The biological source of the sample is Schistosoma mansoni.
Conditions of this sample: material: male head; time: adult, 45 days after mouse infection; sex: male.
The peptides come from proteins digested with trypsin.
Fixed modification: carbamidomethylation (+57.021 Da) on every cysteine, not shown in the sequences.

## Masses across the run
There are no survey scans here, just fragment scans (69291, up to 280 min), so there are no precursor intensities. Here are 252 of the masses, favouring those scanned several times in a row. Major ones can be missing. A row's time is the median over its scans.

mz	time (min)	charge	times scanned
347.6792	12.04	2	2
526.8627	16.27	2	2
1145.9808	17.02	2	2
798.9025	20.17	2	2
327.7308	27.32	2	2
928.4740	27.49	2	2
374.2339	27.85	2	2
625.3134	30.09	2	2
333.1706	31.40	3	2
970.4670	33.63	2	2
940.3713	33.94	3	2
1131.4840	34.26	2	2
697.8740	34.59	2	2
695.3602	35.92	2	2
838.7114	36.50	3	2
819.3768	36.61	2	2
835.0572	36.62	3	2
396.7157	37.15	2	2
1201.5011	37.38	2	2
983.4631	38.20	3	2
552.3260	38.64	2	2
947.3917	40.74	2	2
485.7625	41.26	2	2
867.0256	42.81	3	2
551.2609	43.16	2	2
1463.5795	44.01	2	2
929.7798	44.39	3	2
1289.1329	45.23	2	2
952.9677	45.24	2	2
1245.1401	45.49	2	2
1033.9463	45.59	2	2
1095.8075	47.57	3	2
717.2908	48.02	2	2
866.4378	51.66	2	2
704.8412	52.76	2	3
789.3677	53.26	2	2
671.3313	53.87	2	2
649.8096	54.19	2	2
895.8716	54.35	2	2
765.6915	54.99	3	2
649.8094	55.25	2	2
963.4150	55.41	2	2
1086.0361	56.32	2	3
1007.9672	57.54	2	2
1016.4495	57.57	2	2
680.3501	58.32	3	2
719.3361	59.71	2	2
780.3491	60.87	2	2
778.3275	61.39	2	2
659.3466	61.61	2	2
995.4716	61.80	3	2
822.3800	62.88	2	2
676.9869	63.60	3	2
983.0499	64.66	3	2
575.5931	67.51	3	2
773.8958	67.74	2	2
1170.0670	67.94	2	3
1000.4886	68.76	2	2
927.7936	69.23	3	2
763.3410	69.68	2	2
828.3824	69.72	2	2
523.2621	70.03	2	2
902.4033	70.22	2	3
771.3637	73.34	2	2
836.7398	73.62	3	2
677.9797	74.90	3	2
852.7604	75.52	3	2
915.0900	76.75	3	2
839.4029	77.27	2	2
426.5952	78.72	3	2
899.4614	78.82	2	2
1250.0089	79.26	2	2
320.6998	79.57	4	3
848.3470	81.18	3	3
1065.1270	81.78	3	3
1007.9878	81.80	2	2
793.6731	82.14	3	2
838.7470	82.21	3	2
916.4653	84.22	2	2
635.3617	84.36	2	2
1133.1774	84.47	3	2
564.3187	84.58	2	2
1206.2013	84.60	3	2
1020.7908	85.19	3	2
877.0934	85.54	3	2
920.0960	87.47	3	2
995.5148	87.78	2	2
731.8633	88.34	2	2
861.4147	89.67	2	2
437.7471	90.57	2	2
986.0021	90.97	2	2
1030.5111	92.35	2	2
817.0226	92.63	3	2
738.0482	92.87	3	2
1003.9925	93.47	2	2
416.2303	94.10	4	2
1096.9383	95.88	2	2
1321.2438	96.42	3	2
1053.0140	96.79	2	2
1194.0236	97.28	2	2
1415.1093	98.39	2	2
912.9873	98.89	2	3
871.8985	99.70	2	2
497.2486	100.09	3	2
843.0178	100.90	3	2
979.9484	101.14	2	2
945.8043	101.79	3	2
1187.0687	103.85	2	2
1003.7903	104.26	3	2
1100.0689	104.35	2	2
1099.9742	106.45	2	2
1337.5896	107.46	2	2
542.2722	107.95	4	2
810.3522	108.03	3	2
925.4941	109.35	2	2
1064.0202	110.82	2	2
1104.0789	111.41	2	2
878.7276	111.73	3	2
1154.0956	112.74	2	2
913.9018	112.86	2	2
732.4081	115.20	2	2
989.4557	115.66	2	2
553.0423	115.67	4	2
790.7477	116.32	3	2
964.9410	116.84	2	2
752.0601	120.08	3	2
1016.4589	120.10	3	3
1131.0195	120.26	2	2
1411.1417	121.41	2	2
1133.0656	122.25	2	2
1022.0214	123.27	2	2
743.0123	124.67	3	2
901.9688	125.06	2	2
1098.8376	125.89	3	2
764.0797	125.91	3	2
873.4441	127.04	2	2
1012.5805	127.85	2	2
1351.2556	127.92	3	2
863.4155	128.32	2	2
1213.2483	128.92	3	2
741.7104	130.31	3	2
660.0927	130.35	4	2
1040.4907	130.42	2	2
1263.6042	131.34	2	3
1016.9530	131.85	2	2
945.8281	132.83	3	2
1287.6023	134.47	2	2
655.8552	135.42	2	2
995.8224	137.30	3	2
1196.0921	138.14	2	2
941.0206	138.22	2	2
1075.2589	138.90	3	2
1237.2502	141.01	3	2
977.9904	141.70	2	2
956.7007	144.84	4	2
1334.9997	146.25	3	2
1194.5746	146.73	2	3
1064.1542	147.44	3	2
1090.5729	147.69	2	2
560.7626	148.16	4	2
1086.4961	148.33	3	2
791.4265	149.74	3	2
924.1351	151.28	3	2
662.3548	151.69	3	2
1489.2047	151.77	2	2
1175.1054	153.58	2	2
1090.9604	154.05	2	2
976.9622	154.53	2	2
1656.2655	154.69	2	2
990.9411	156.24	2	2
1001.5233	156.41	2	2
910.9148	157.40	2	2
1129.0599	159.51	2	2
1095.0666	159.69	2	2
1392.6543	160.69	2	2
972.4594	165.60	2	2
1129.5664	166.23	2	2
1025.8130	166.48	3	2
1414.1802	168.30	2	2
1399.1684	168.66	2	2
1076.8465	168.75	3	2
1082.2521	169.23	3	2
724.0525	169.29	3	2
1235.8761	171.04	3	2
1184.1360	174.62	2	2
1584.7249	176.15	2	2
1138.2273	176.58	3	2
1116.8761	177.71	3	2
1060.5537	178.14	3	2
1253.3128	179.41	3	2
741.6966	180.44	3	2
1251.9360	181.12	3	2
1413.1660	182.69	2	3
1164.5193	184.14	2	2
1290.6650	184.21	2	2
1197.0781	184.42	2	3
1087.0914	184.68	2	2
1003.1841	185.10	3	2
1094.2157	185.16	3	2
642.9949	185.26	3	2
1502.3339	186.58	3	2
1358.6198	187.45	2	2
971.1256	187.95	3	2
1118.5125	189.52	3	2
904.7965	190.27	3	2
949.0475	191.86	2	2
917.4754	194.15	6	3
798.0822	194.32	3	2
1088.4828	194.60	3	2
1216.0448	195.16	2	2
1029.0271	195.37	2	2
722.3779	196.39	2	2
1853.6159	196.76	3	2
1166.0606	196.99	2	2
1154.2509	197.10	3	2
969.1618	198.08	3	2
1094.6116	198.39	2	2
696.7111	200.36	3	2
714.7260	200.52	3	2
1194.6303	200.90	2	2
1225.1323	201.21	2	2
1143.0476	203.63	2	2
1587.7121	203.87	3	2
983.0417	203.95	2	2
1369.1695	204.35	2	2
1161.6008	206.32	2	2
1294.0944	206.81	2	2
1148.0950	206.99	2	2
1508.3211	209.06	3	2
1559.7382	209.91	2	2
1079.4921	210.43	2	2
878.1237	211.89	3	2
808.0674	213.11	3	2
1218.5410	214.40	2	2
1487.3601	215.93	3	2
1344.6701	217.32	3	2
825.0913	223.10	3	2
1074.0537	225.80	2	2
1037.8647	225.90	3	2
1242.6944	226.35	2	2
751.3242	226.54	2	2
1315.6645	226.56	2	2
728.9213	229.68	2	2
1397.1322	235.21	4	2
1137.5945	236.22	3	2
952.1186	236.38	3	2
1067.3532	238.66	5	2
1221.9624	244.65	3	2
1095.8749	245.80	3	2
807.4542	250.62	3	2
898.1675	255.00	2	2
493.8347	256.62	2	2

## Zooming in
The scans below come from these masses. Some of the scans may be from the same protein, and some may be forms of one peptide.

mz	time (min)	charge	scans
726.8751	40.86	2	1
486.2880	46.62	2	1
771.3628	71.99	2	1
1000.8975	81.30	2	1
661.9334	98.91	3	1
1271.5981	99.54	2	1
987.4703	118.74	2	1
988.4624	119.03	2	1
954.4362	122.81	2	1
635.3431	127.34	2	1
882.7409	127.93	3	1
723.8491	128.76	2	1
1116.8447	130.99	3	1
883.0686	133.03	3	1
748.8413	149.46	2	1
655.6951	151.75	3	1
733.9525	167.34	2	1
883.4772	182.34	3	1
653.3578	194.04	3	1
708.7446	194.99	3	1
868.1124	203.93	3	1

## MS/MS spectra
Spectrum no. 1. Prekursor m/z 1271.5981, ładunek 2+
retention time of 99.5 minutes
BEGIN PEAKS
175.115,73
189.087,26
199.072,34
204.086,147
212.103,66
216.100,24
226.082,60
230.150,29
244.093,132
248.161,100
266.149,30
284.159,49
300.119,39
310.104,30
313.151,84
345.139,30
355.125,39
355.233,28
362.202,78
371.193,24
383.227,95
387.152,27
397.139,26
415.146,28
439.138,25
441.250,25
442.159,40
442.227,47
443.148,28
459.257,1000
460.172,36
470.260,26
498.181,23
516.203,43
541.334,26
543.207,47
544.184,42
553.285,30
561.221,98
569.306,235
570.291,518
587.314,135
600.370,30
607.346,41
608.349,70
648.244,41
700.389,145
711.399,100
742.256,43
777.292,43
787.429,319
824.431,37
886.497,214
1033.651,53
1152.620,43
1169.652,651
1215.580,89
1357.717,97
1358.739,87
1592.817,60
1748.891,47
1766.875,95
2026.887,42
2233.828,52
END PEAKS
Fragment assignments:
248.161: y(2)
362.202: y(3)
459.257: y(4)
587.314: y(5)
700.389: y(6)
787.429: y(7)
886.497: y(8)
1169.652: y(11)
1357.717: y(13)
189.087: b(2)
561.221: b(5)
648.244: b(6)
777.292: b(7)
230.150: y(2)-18
441.250: y(4)-18
442.227: y(4)-17
569.306: y(5)-18
570.291: y(5)-17
1152.620: y(11)-17
1748.891: y(17)-17
300.119: b(3)-18
415.146: b(4)-17
543.207: b(5)-18
544.184: b(5)-17
212.103: int. PN
226.082: int. EN-18
244.093: int. EN
266.149: int. PSV-18
284.159: int. PSV
313.151: int. PNT
345.139: int. TEN
383.227: int. PSVV
470.260: int. PSVVS
Candidates, best first:
* STENESESSSFSTPSVVSIQPNTK: 0.99

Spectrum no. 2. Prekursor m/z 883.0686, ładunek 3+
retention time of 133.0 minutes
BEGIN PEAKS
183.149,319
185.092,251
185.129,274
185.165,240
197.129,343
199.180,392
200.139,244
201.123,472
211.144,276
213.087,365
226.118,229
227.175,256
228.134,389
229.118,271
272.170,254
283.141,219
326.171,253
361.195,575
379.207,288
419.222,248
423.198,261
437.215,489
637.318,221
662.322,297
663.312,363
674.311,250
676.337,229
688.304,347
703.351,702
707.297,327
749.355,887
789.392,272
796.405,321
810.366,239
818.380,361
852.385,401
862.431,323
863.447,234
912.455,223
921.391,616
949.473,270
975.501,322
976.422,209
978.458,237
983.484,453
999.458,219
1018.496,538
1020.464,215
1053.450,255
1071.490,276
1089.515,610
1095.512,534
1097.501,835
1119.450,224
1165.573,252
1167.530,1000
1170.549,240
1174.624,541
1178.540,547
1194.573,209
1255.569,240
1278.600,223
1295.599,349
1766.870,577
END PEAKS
Fragment assignments:
703.351: y(5)
818.380: y(6)
1018.496: y(8)
1178.540: y(9)
1255.569: y(21)^2
437.215: b(4)
663.312: b(6)
1095.512: b(10)
Candidates, best first:
* HGLEPEFN[Deamidated]GIM[Oxidation]VQCSLDYHLDR: 0.85

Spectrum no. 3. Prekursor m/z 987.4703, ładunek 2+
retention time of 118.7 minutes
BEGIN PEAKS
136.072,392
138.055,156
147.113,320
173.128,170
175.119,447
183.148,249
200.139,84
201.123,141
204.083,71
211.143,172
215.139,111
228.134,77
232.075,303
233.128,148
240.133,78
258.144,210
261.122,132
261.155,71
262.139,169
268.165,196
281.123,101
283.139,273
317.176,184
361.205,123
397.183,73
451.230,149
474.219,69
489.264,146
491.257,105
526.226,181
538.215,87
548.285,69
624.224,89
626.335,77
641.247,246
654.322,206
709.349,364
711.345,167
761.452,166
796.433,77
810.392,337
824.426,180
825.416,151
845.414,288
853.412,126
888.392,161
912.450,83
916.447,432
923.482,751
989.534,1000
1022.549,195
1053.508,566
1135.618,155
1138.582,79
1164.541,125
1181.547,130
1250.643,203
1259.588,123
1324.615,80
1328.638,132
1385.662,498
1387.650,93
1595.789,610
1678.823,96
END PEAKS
Fragment assignments:
175.119: y(1)
845.414: y(7)
916.447: y(8)
1053.508: y(9)
1328.638: y(11)
1385.662: y(12)
1595.789: y(14)
232.075: b(2)
1164.541: y(10)-17
204.083: a(2)
268.165: int. PLG
Candidates, best first:
* ACFPLGFQHATFYSATR: 0.99

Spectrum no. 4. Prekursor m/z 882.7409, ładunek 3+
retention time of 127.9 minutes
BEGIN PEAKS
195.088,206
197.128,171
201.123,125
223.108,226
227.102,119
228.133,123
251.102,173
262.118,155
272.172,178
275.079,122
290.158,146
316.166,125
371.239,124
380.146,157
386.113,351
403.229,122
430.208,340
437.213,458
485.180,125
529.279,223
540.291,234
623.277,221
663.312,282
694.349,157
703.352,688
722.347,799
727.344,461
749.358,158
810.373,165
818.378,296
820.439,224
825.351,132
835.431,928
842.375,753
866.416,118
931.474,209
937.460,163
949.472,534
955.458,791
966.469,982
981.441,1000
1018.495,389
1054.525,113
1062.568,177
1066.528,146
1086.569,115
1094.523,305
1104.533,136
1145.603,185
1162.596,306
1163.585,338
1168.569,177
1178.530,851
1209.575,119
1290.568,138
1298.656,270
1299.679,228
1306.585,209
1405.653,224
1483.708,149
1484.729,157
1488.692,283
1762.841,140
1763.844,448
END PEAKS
Against scan 2, the neutral mass is about 0.98 Da lighter. The peaks in common include that scan's b(4), b(6), y(5), y(6), y(8) and y(9). Shifted by that mass: that scan's b(10) to 1094.523.
Fragment assignments:
403.229: y(3)
540.291: y(4)
703.352: y(5)
818.378: y(6)
931.474: y(7)
1018.495: y(8)
1178.530: y(9)
1306.585: y(10)
1405.653: y(11)
195.088: b(2)
437.213: b(4)
663.312: b(6)
810.373: b(7)
981.441: b(9)
1094.523: b(10)
1488.692: y(12)-64
290.158: b(3)-18
1066.528: a(10)
Candidates, best first:
* HGLEPEFNGIM[Oxidation]VQCSLDYHLDR: 0.99

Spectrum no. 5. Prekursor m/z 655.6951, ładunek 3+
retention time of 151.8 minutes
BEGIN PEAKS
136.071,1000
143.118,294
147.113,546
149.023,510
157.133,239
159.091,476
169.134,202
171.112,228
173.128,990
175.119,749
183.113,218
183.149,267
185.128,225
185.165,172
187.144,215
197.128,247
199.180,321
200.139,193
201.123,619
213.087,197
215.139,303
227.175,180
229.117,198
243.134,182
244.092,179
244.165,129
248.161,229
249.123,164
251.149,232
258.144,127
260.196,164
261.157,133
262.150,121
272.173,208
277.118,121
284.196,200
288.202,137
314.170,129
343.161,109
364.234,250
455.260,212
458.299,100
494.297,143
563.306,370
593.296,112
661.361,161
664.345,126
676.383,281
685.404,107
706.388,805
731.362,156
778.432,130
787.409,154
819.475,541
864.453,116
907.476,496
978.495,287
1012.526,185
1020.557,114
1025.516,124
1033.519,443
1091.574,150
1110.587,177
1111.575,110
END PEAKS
Fragment assignments:
147.113: y(1)
248.161: y(2)
563.306: y(5)
676.383: y(6)
1033.519: y(10)
227.175: b(2)
364.234: b(3)
706.388: b(6)
819.475: b(7)
199.180: a(2)
284.196: int. LLG
343.161: int. LDN
Candidates, best first:
* ILHLDNLLGGDQLSDITK: 0.99

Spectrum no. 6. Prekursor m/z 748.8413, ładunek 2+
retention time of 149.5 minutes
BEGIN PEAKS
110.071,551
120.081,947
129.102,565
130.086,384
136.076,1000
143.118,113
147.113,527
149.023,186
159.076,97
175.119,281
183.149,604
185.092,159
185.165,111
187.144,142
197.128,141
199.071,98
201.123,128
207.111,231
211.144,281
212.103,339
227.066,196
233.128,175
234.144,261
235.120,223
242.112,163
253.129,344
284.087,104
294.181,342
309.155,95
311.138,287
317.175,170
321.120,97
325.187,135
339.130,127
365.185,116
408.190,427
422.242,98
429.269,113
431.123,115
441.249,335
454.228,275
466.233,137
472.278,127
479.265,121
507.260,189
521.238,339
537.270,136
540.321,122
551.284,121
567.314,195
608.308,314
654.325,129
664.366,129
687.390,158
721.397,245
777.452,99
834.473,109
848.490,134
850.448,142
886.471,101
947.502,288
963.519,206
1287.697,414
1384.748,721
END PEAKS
Fragment assignments:
147.113: y(1)
294.181: y(2)
441.249: y(3)
540.321: y(4)
687.390: y(5)
850.448: y(6)
947.502: y(7)
129.102: y(1)-18
130.086: y(1)-17
227.066: b(2)-18
284.087: b(3)-18
431.123: b(4)-18
408.190: int. PYF
507.260: int. PYFV
654.325: int. PYFVF
120.081: imm F
136.076: imm Y
Candidates, best first:
* EDGM[Oxidation]TPYFVFFK: 0.99
Further peaks fit a co-eluting peptide: LPPNIEIIAATMSK, charge 2, m/z 749.42; its peaks: b(2) 211.144, y(2) 234.144, y(3) 365.185, b(4) 422.242, y(4) 466.233, y(5) 537.270, y(6) 608.308, b(6) 664.366, b(7) 777.452, y(8) 834.473, y(9) 963.519, y(12) 1287.697, y(13) 1384.748

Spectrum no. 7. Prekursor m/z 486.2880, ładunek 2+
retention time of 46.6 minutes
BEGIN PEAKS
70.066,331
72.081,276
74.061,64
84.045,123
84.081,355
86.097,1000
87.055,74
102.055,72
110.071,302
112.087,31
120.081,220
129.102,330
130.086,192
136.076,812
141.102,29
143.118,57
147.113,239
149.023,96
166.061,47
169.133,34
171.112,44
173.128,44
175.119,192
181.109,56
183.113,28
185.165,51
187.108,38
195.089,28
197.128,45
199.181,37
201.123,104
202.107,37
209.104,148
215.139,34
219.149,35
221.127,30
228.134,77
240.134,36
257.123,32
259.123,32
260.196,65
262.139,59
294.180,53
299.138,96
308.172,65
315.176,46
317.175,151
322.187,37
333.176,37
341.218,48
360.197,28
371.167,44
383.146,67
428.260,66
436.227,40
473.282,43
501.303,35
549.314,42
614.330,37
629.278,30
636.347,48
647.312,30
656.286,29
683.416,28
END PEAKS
Fragment assignments:
147.113: y(1)
260.196: y(2)
209.104: b(2)
322.187: b(3)
436.227: b(4)
549.314: b(5)
129.102: y(1)-18
130.086: y(1)-17
181.109: a(2)
228.134: int. LN
341.218: int. LNL
84.081: imm K-17
86.097: imm L/I
87.055: imm N
110.071: imm H
136.076: imm Y
Candidates, best first:
* AHLNLYLK: 0.99

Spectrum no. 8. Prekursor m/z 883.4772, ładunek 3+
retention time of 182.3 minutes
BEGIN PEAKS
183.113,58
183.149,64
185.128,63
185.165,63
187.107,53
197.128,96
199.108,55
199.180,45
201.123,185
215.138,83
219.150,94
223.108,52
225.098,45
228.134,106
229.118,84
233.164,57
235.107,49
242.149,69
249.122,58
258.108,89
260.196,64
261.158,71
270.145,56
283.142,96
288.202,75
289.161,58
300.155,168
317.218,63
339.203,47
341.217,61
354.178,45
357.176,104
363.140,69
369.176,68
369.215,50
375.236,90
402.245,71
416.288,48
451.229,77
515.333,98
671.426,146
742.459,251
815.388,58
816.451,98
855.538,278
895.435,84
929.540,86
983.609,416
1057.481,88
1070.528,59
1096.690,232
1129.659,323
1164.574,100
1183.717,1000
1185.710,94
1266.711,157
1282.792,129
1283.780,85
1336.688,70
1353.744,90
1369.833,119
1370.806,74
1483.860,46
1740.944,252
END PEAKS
Fragment assignments:
260.196: y(2)
317.218: y(3)
416.288: y(4)
1185.710: y(11)
242.149: b(3)
357.176: b(4)
Candidates, best first:
* VAADIFYQPQSDKEAEILTIVGLK: 0.90

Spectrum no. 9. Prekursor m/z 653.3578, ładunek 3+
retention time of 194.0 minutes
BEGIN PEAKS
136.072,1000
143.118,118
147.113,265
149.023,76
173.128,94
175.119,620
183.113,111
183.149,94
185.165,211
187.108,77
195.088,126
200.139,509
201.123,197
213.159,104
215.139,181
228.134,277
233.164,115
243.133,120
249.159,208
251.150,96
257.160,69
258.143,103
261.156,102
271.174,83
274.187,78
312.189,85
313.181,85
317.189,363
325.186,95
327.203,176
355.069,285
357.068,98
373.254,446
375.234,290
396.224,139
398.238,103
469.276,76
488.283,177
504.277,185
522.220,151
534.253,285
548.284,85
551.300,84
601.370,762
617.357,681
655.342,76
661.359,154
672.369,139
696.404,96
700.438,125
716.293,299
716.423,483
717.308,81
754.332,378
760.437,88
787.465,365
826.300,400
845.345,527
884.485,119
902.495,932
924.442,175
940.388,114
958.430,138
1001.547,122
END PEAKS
Fragment assignments:
175.119: y(1)
375.234: y(3)
504.277: y(4)
617.357: y(5)
716.423: y(6)
325.186: b(3)
396.224: b(4)
672.369: b(6)
271.174: y(2)-17
655.342: b(6)-17
Candidates, best first:
* NPLAYIVENDLVIESLR: 0.99
Further peaks fit a co-eluting peptide: NIVAVAAGVIEGLGYGDNTK, charge 3, m/z 654.35; its peaks: y(1) 147.113, b(2) 228.134, b(3) 327.203, b(4) 398.238, y(5) 534.253, b(8) 696.404, y(7) 754.332, y(9) 924.442

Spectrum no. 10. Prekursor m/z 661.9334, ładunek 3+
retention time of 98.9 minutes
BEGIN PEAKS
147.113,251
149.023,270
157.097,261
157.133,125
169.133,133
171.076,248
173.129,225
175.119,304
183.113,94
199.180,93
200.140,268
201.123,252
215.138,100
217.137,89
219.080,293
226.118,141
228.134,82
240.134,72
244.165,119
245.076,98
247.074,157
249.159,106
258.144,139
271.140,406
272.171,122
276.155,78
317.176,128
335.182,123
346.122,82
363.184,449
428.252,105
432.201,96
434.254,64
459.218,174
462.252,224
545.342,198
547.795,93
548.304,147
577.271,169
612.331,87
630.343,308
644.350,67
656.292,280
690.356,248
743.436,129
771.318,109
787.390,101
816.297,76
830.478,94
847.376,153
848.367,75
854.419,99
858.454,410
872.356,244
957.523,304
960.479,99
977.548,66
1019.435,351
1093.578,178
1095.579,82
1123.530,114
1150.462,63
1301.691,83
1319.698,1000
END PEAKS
Fragment assignments:
175.119: y(1)
272.171: y(2)
432.201: y(3)
656.292: y(5)
771.318: y(6)
872.356: y(7)
1019.435: y(8)
1150.462: y(9)
247.074: b(2)
816.297: b(7)-18
219.080: a(2)
Candidates, best first:
* DMITEDEMFTDSHCPR: 0.99

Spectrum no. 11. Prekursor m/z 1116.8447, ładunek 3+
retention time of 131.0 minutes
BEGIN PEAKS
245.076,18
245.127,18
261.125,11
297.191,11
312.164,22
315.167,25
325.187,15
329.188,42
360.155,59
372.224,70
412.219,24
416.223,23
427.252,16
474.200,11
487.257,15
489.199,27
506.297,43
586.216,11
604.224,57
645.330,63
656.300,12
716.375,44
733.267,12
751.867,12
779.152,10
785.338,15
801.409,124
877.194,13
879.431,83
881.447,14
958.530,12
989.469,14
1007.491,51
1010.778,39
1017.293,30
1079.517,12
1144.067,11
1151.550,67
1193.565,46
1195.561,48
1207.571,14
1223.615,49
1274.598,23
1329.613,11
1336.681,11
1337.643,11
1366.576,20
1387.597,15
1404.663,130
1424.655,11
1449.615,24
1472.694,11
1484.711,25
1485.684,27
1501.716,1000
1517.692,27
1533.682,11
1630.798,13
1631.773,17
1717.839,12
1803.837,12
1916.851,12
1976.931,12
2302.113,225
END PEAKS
Fragment assignments:
329.188: y(3)
416.223: y(4)
487.257: y(5)
645.330: y(7)
716.375: y(8)
879.431: y(9)
1007.491: y(10)
1193.565: y(11)
1404.663: y(13)
1501.716: y(14)
989.469: y(19)^2
2302.113: y(23)
1151.550: y(23)^2
1517.692: y(29)^2
315.167: b(3)
412.219: b(4)
312.164: y(3)-17
1484.711: y(14)-17
1207.571: y(24)-17^2
1329.613: y(26)-17^2
656.300: b(6)-18
785.338: b(7)-18
245.076: int. DE
245.127: int. PF
325.187: int. LNP
360.155: int. PFD
474.200: int. NPFD
489.199: int. PFDE
604.224: int. PFDED
733.267: int. PFDEDE
Candidates, best first:
* SLNPFDEDEPGGLSSSSKPPNWQYAGTASPGR: 0.90

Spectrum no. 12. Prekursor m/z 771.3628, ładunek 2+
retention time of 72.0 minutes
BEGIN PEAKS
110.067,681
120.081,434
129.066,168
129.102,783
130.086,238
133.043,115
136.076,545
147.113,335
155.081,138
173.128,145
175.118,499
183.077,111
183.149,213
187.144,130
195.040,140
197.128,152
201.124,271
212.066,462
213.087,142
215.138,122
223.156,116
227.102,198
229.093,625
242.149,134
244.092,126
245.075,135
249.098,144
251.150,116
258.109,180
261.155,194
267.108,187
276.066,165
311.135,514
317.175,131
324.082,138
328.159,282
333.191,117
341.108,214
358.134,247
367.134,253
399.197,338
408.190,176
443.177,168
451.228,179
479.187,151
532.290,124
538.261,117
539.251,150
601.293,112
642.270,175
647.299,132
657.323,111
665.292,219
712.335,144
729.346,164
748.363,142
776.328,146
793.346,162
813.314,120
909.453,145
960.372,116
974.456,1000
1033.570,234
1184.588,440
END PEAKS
Fragment assignments:
147.113: y(1)
333.191: y(2)
532.290: y(4)
748.363: y(6)
974.456: y(8)
1184.588: y(10)
657.323: y(11)^2
229.093: b(2)
358.134: b(3)
129.102: y(1)-18
130.086: y(1)-17
212.066: b(2)-17
341.108: b(3)-17
443.177: int. PETD
642.270: int. PETDAQ
Candidates, best first:
* NNEPLPETDAQWK: 0.99

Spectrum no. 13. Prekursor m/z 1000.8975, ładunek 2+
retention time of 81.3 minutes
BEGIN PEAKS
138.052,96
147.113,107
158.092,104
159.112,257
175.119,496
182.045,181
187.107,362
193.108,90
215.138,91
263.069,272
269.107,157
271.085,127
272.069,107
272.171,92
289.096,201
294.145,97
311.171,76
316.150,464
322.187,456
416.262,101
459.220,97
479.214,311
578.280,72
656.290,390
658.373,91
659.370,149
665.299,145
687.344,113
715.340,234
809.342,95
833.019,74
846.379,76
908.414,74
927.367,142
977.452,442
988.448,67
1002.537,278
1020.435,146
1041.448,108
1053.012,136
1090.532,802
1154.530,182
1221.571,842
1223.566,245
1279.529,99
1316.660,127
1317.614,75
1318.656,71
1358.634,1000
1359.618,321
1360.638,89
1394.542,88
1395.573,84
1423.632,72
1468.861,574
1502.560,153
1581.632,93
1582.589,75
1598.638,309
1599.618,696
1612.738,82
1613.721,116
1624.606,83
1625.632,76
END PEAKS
Fragment assignments:
175.119: y(1)
322.187: y(2)
809.342: y(6)
908.414: y(7)
289.096: b(2)
158.092: y(1)-17
1020.435: y(8)-17
927.367: y(15)-18^2
271.085: b(2)-18
272.069: b(2)-17
Candidates, best first:
* QCLPGSCCEVEENDFR with an M+1 precursor: 0.85

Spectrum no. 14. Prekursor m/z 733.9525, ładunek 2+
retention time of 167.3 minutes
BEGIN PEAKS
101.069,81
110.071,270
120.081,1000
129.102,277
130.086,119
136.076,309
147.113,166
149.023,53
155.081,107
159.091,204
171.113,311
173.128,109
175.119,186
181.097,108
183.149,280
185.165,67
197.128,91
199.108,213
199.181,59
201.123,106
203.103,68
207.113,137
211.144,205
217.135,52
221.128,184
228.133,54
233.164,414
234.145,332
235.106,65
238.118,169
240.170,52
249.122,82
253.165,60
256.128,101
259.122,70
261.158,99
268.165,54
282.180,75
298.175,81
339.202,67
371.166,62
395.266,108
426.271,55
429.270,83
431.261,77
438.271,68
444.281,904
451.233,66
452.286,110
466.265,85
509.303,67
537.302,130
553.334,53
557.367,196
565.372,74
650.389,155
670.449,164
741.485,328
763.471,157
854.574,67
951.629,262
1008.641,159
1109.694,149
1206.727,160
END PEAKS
Fragment assignments:
147.113: y(1)
234.145: y(2)
444.281: y(4)
557.367: y(5)
670.449: y(6)
741.485: y(7)
854.574: y(8)
951.629: y(9)
1008.641: y(10)
1109.694: y(11)
1206.727: y(12)
261.158: b(2)
129.102: y(1)-18
130.086: y(1)-17
426.271: y(4)-18
233.164: a(2)
155.081: int. GP
171.113: int. PT-28
173.128: int. LS-28
181.097: int. PT-18
183.149: int. LP-28
199.108: int. PT
201.123: int. LS
211.144: int. LP
238.118: int. PTG-18
256.128: int. PTG
268.165: int. GPI
282.180: int. PIA
298.175: int. PLS
339.202: int. GPIA
395.266: int. PIAL
466.265: int. PTGPI
537.302: int. PTGPIA
120.081: imm F
Candidates, best first:
* FLPTGPIALLPLSK: 0.99

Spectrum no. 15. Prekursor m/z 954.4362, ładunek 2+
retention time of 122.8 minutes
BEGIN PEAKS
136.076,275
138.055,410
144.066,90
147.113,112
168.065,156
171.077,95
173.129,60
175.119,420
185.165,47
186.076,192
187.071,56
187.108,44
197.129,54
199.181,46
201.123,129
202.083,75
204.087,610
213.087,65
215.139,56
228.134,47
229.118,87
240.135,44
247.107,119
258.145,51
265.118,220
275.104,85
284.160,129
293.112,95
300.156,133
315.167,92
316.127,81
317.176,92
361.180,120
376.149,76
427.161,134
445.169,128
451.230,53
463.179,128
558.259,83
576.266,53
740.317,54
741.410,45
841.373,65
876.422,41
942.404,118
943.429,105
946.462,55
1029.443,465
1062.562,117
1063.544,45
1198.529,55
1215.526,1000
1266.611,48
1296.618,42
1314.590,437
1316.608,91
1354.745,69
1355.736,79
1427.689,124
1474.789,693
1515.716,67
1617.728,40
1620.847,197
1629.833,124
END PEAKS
Fragment assignments:
175.119: y(1)
361.180: y(3)
740.317: y(6)
841.373: y(7)
942.404: y(8)
1029.443: y(9)
1215.526: y(10)
1314.590: y(11)
1427.689: y(12)
293.112: b(2)
275.104: b(2)-18
376.149: b(3)-18
463.179: b(4)-18
576.266: b(5)-18
265.118: a(2)
173.129: int. SL-28
187.071: int. AD
201.123: int. SL
136.076: imm Y
Candidates, best first:
* EYTSLVWSTTSYEADR: 0.99

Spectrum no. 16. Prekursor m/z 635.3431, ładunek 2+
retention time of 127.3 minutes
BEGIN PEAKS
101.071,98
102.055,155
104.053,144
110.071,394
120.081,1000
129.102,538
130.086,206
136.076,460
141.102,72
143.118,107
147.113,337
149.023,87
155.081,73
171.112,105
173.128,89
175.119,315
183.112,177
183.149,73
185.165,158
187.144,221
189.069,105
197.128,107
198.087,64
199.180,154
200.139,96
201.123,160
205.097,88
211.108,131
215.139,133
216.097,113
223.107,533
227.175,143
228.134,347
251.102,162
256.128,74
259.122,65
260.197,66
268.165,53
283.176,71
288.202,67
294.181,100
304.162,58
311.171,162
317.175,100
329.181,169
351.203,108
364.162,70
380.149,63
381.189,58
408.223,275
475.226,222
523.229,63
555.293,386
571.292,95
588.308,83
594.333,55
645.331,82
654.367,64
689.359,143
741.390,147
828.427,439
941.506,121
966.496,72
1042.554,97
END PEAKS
Fragment assignments:
147.113: y(1)
294.181: y(2)
351.203: y(3)
408.223: y(4)
555.293: y(5)
654.367: y(6)
741.390: y(7)
828.427: y(8)
941.506: y(9)
1042.554: y(10)
228.134: b(2)
329.181: b(3)
129.102: y(1)-18
130.086: y(1)-17
211.108: b(2)-17
311.171: b(3)-18
200.139: a(2)
120.081: imm F
Candidates, best first:
* INTLSSVFGGFK: 0.99

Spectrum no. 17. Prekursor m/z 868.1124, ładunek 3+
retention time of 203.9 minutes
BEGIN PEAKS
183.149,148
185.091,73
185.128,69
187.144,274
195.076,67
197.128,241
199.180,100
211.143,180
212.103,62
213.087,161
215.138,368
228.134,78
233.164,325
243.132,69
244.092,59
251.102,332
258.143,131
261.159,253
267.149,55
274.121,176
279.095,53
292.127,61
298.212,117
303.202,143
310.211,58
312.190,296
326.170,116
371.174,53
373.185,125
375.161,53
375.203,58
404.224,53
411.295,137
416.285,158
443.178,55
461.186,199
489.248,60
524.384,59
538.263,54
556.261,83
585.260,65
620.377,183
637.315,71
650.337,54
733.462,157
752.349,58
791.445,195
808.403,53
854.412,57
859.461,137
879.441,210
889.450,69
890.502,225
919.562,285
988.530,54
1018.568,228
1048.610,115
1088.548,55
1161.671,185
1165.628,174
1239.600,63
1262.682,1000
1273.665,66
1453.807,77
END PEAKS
Fragment assignments: -
Candidates, best first: no reliable match

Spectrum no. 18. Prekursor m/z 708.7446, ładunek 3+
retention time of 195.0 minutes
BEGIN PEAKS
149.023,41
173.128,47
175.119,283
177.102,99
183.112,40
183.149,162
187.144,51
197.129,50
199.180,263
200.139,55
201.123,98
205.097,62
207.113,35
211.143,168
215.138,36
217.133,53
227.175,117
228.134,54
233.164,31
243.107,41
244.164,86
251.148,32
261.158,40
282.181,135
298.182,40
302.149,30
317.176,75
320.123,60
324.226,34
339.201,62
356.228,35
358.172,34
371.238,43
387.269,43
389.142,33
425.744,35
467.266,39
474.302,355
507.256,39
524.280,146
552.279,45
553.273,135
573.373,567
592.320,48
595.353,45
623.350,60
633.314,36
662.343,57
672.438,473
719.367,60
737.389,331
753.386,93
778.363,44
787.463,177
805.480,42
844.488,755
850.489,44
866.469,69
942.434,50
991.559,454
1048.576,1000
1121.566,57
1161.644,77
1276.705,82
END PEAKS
Fragment assignments:
175.119: y(1)
387.269: y(3)
474.302: y(4)
573.373: y(5)
672.438: y(6)
787.463: y(7)
844.488: y(8)
991.559: y(9)
1048.576: y(10)
1161.644: y(11)
227.175: b(2)
324.226: b(3)
199.180: a(2)
173.128: int. SL-28
177.102: int. GF-28
183.112: int. SL-18
183.149: int. LP-28
200.139: int. NL-28
201.123: int. SL
205.097: int. GF
211.143: int. LP
228.134: int. NL
243.107: int. GQG
282.181: int. PLA
320.123: int. FGD
339.201: int. PLAG
524.280: int. PLAGQG
Candidates, best first:
* ILPLAGQGVNLGFGDVVSLVR: 0.99

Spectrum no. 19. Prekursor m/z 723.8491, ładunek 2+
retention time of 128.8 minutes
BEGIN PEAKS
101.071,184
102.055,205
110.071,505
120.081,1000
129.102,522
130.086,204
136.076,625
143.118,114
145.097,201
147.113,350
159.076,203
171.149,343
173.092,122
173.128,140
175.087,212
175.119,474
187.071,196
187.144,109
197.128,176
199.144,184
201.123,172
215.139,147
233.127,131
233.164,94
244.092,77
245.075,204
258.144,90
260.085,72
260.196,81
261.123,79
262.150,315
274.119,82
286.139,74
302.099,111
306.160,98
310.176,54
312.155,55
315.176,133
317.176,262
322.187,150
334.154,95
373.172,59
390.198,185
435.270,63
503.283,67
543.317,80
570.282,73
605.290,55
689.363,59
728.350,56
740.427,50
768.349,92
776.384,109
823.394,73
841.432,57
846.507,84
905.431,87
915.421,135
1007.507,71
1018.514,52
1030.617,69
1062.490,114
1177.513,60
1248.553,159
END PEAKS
Fragment assignments:
175.119: y(1)
262.150: y(2)
605.290: y(5)
768.349: y(6)
915.421: y(7)
1062.490: y(8)
1177.513: y(9)
1248.553: y(10)
199.144: b(2)
171.149: a(2)
286.139: int. VAD
102.055: imm E
120.081: imm F
136.076: imm Y
Candidates, best first:
* VVADFFYEVDSR: 0.99

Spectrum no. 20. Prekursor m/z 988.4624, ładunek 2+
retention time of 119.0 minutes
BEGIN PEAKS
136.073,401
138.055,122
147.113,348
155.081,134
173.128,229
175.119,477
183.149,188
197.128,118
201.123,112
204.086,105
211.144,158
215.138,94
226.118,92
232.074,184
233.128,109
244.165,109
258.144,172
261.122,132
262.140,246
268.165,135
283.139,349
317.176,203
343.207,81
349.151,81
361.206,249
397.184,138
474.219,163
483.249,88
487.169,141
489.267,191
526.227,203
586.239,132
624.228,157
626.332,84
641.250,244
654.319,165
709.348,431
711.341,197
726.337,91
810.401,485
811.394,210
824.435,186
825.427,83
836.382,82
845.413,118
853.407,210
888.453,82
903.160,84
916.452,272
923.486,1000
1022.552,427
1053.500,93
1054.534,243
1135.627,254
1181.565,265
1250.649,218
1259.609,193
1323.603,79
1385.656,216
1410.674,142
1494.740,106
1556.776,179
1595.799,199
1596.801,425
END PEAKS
Fragment assignments:
175.119: y(1)
845.413: y(7)
916.452: y(8)
1053.500: y(9)
1181.565: y(10)
1385.656: y(12)
1595.799: y(14)
232.074: b(2)
136.073: imm Y
1596.801: y(14) iso1
Candidates, best first:
* ACFPLGFQHATFYSATR with an M+2 precursor: 0.90

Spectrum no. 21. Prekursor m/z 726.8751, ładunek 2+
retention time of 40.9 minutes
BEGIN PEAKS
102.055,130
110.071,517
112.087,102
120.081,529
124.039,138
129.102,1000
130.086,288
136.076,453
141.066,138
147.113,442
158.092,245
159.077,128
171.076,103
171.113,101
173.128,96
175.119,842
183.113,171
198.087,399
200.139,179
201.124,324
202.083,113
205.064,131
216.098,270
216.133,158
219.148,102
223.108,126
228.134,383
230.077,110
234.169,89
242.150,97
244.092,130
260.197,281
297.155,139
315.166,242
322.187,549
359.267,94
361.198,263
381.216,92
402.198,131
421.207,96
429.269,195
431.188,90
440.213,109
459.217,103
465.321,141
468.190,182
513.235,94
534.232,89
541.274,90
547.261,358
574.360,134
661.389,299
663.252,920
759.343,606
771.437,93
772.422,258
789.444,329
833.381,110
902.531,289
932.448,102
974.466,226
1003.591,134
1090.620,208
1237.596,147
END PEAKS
Fragment assignments:
147.113: y(1)
260.197: y(2)
359.267: y(3)
574.360: y(5)
661.389: y(6)
789.444: y(7)
902.531: y(8)
1003.591: y(9)
1090.620: y(10)
159.077: b(2)
216.098: b(3)
129.102: y(1)-18
130.086: y(1)-17
771.437: y(7)-18
772.422: y(7)-17
141.066: b(2)-18
198.087: b(3)-18
297.155: int. SQV-18
315.166: int. SQV
402.198: int. SSQV
431.188: int. QSSQ
Candidates, best first:
* GTGM[Oxidation]STIQSSQVLK: 0.99

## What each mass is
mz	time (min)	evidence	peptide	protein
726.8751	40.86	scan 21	GTGM[Oxidation]STIQSSQVLK	Ubiquinone biosynthesis monooxygenase COQ6, mitochondrial (A0A5K4ERT2)
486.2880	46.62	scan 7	AHLNLYLK	TCTP
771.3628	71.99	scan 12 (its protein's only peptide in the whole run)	NNEPLPETDAQWK	inx (rests on one peptide)
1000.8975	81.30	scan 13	QCLPGSCCEVEENDFR with an M+1 precursor	-
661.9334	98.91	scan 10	DMITEDEMFTDSHCPR	TCTP
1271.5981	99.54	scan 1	STENESESSSFSTPSVVSIQPNTK	Ubiquinone biosynthesis monooxygenase COQ6, mitochondrial (A0A5K4ERT2)
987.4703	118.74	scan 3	ACFPLGFQHATFYSATR	Ubiquinone biosynthesis monooxygenase COQ6, mitochondrial (A0A5K4ERT2)
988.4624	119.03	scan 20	ACFPLGFQHATFYSATR with an M+2 precursor	Ubiquinone biosynthesis monooxygenase COQ6, mitochondrial (A0A5K4ERT2)
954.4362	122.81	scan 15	EYTSLVWSTTSYEADR	Ubiquinone biosynthesis monooxygenase COQ6, mitochondrial (A0A5K4ERT2)
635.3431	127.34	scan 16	INTLSSVFGGFK	Synaptosomal associated protein, putative (A0A3Q0KF46)
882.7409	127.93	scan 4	HGLEPEFNGIM[Oxidation]VQCSLDYHLDR	Lysosome-associated membrane glycoprotein 5 (G4VSF3)
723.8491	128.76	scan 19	VVADFFYEVDSR	TCTP
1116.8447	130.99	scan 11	SLNPFDEDEPGGLSSSSKPPNWQYAGTASPGR	Synaptosomal associated protein, putative (A0A3Q0KF46)
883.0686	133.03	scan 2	HGLEPEFN[Deamidated]GIM[Oxidation]VQCSLDYHLDR	Lysosome-associated membrane glycoprotein 5 (G4VSF3)
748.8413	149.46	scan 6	EDGM[Oxidation]TPYFVFFK	TCTP
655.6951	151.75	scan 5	ILHLDNLLGGDQLSDITK	Protein regulator of cytokinesis 1 (A0A5K4F169)
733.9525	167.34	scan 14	FLPTGPIALLPLSK	Ubiquinone biosynthesis monooxygenase COQ6, mitochondrial (A0A5K4ERT2)
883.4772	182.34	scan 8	VAADIFYQPQSDKEAEILTIVGLK	Protein regulator of cytokinesis 1 (A0A5K4F169)
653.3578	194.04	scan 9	NPLAYIVENDLVIESLR	Ubiquinone biosynthesis monooxygenase COQ6, mitochondrial (A0A5K4ERT2)
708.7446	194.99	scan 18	ILPLAGQGVNLGFGDVVSLVR	Ubiquinone biosynthesis monooxygenase COQ6, mitochondrial (A0A5K4ERT2)
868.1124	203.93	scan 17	unlabelled	-

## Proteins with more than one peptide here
- Scans 1, 3, 9, 14, 15, 18, 20 and 21: 7 peptides of Ubiquinone biosynthesis monooxygenase COQ6, mitochondrial (A0A5K4ERT2). These scans cover residues 152-168, 270-299, 350-373, 375-391, 402-422 and 499-512 of its 535 residues.
- Scans 5 and 8: 2 peptides of Protein regulator of cytokinesis 1 (A0A5K4F169). These scans cover residues 127-144 and 233-256 of its 589 residues.
- Scans 6, 7, 10 and 19: 4 peptides of Translationally-controlled tumor protein homolog (TCTP, Q95WA2). These scans cover residues 6-33, 88-95 and 151-162 of its 166 residues.
- Scans 11 and 16: 2 peptides of Synaptosomal associated protein, putative (A0A3Q0KF46). These scans cover residues 4-35 and 102-113 of its 241 residues.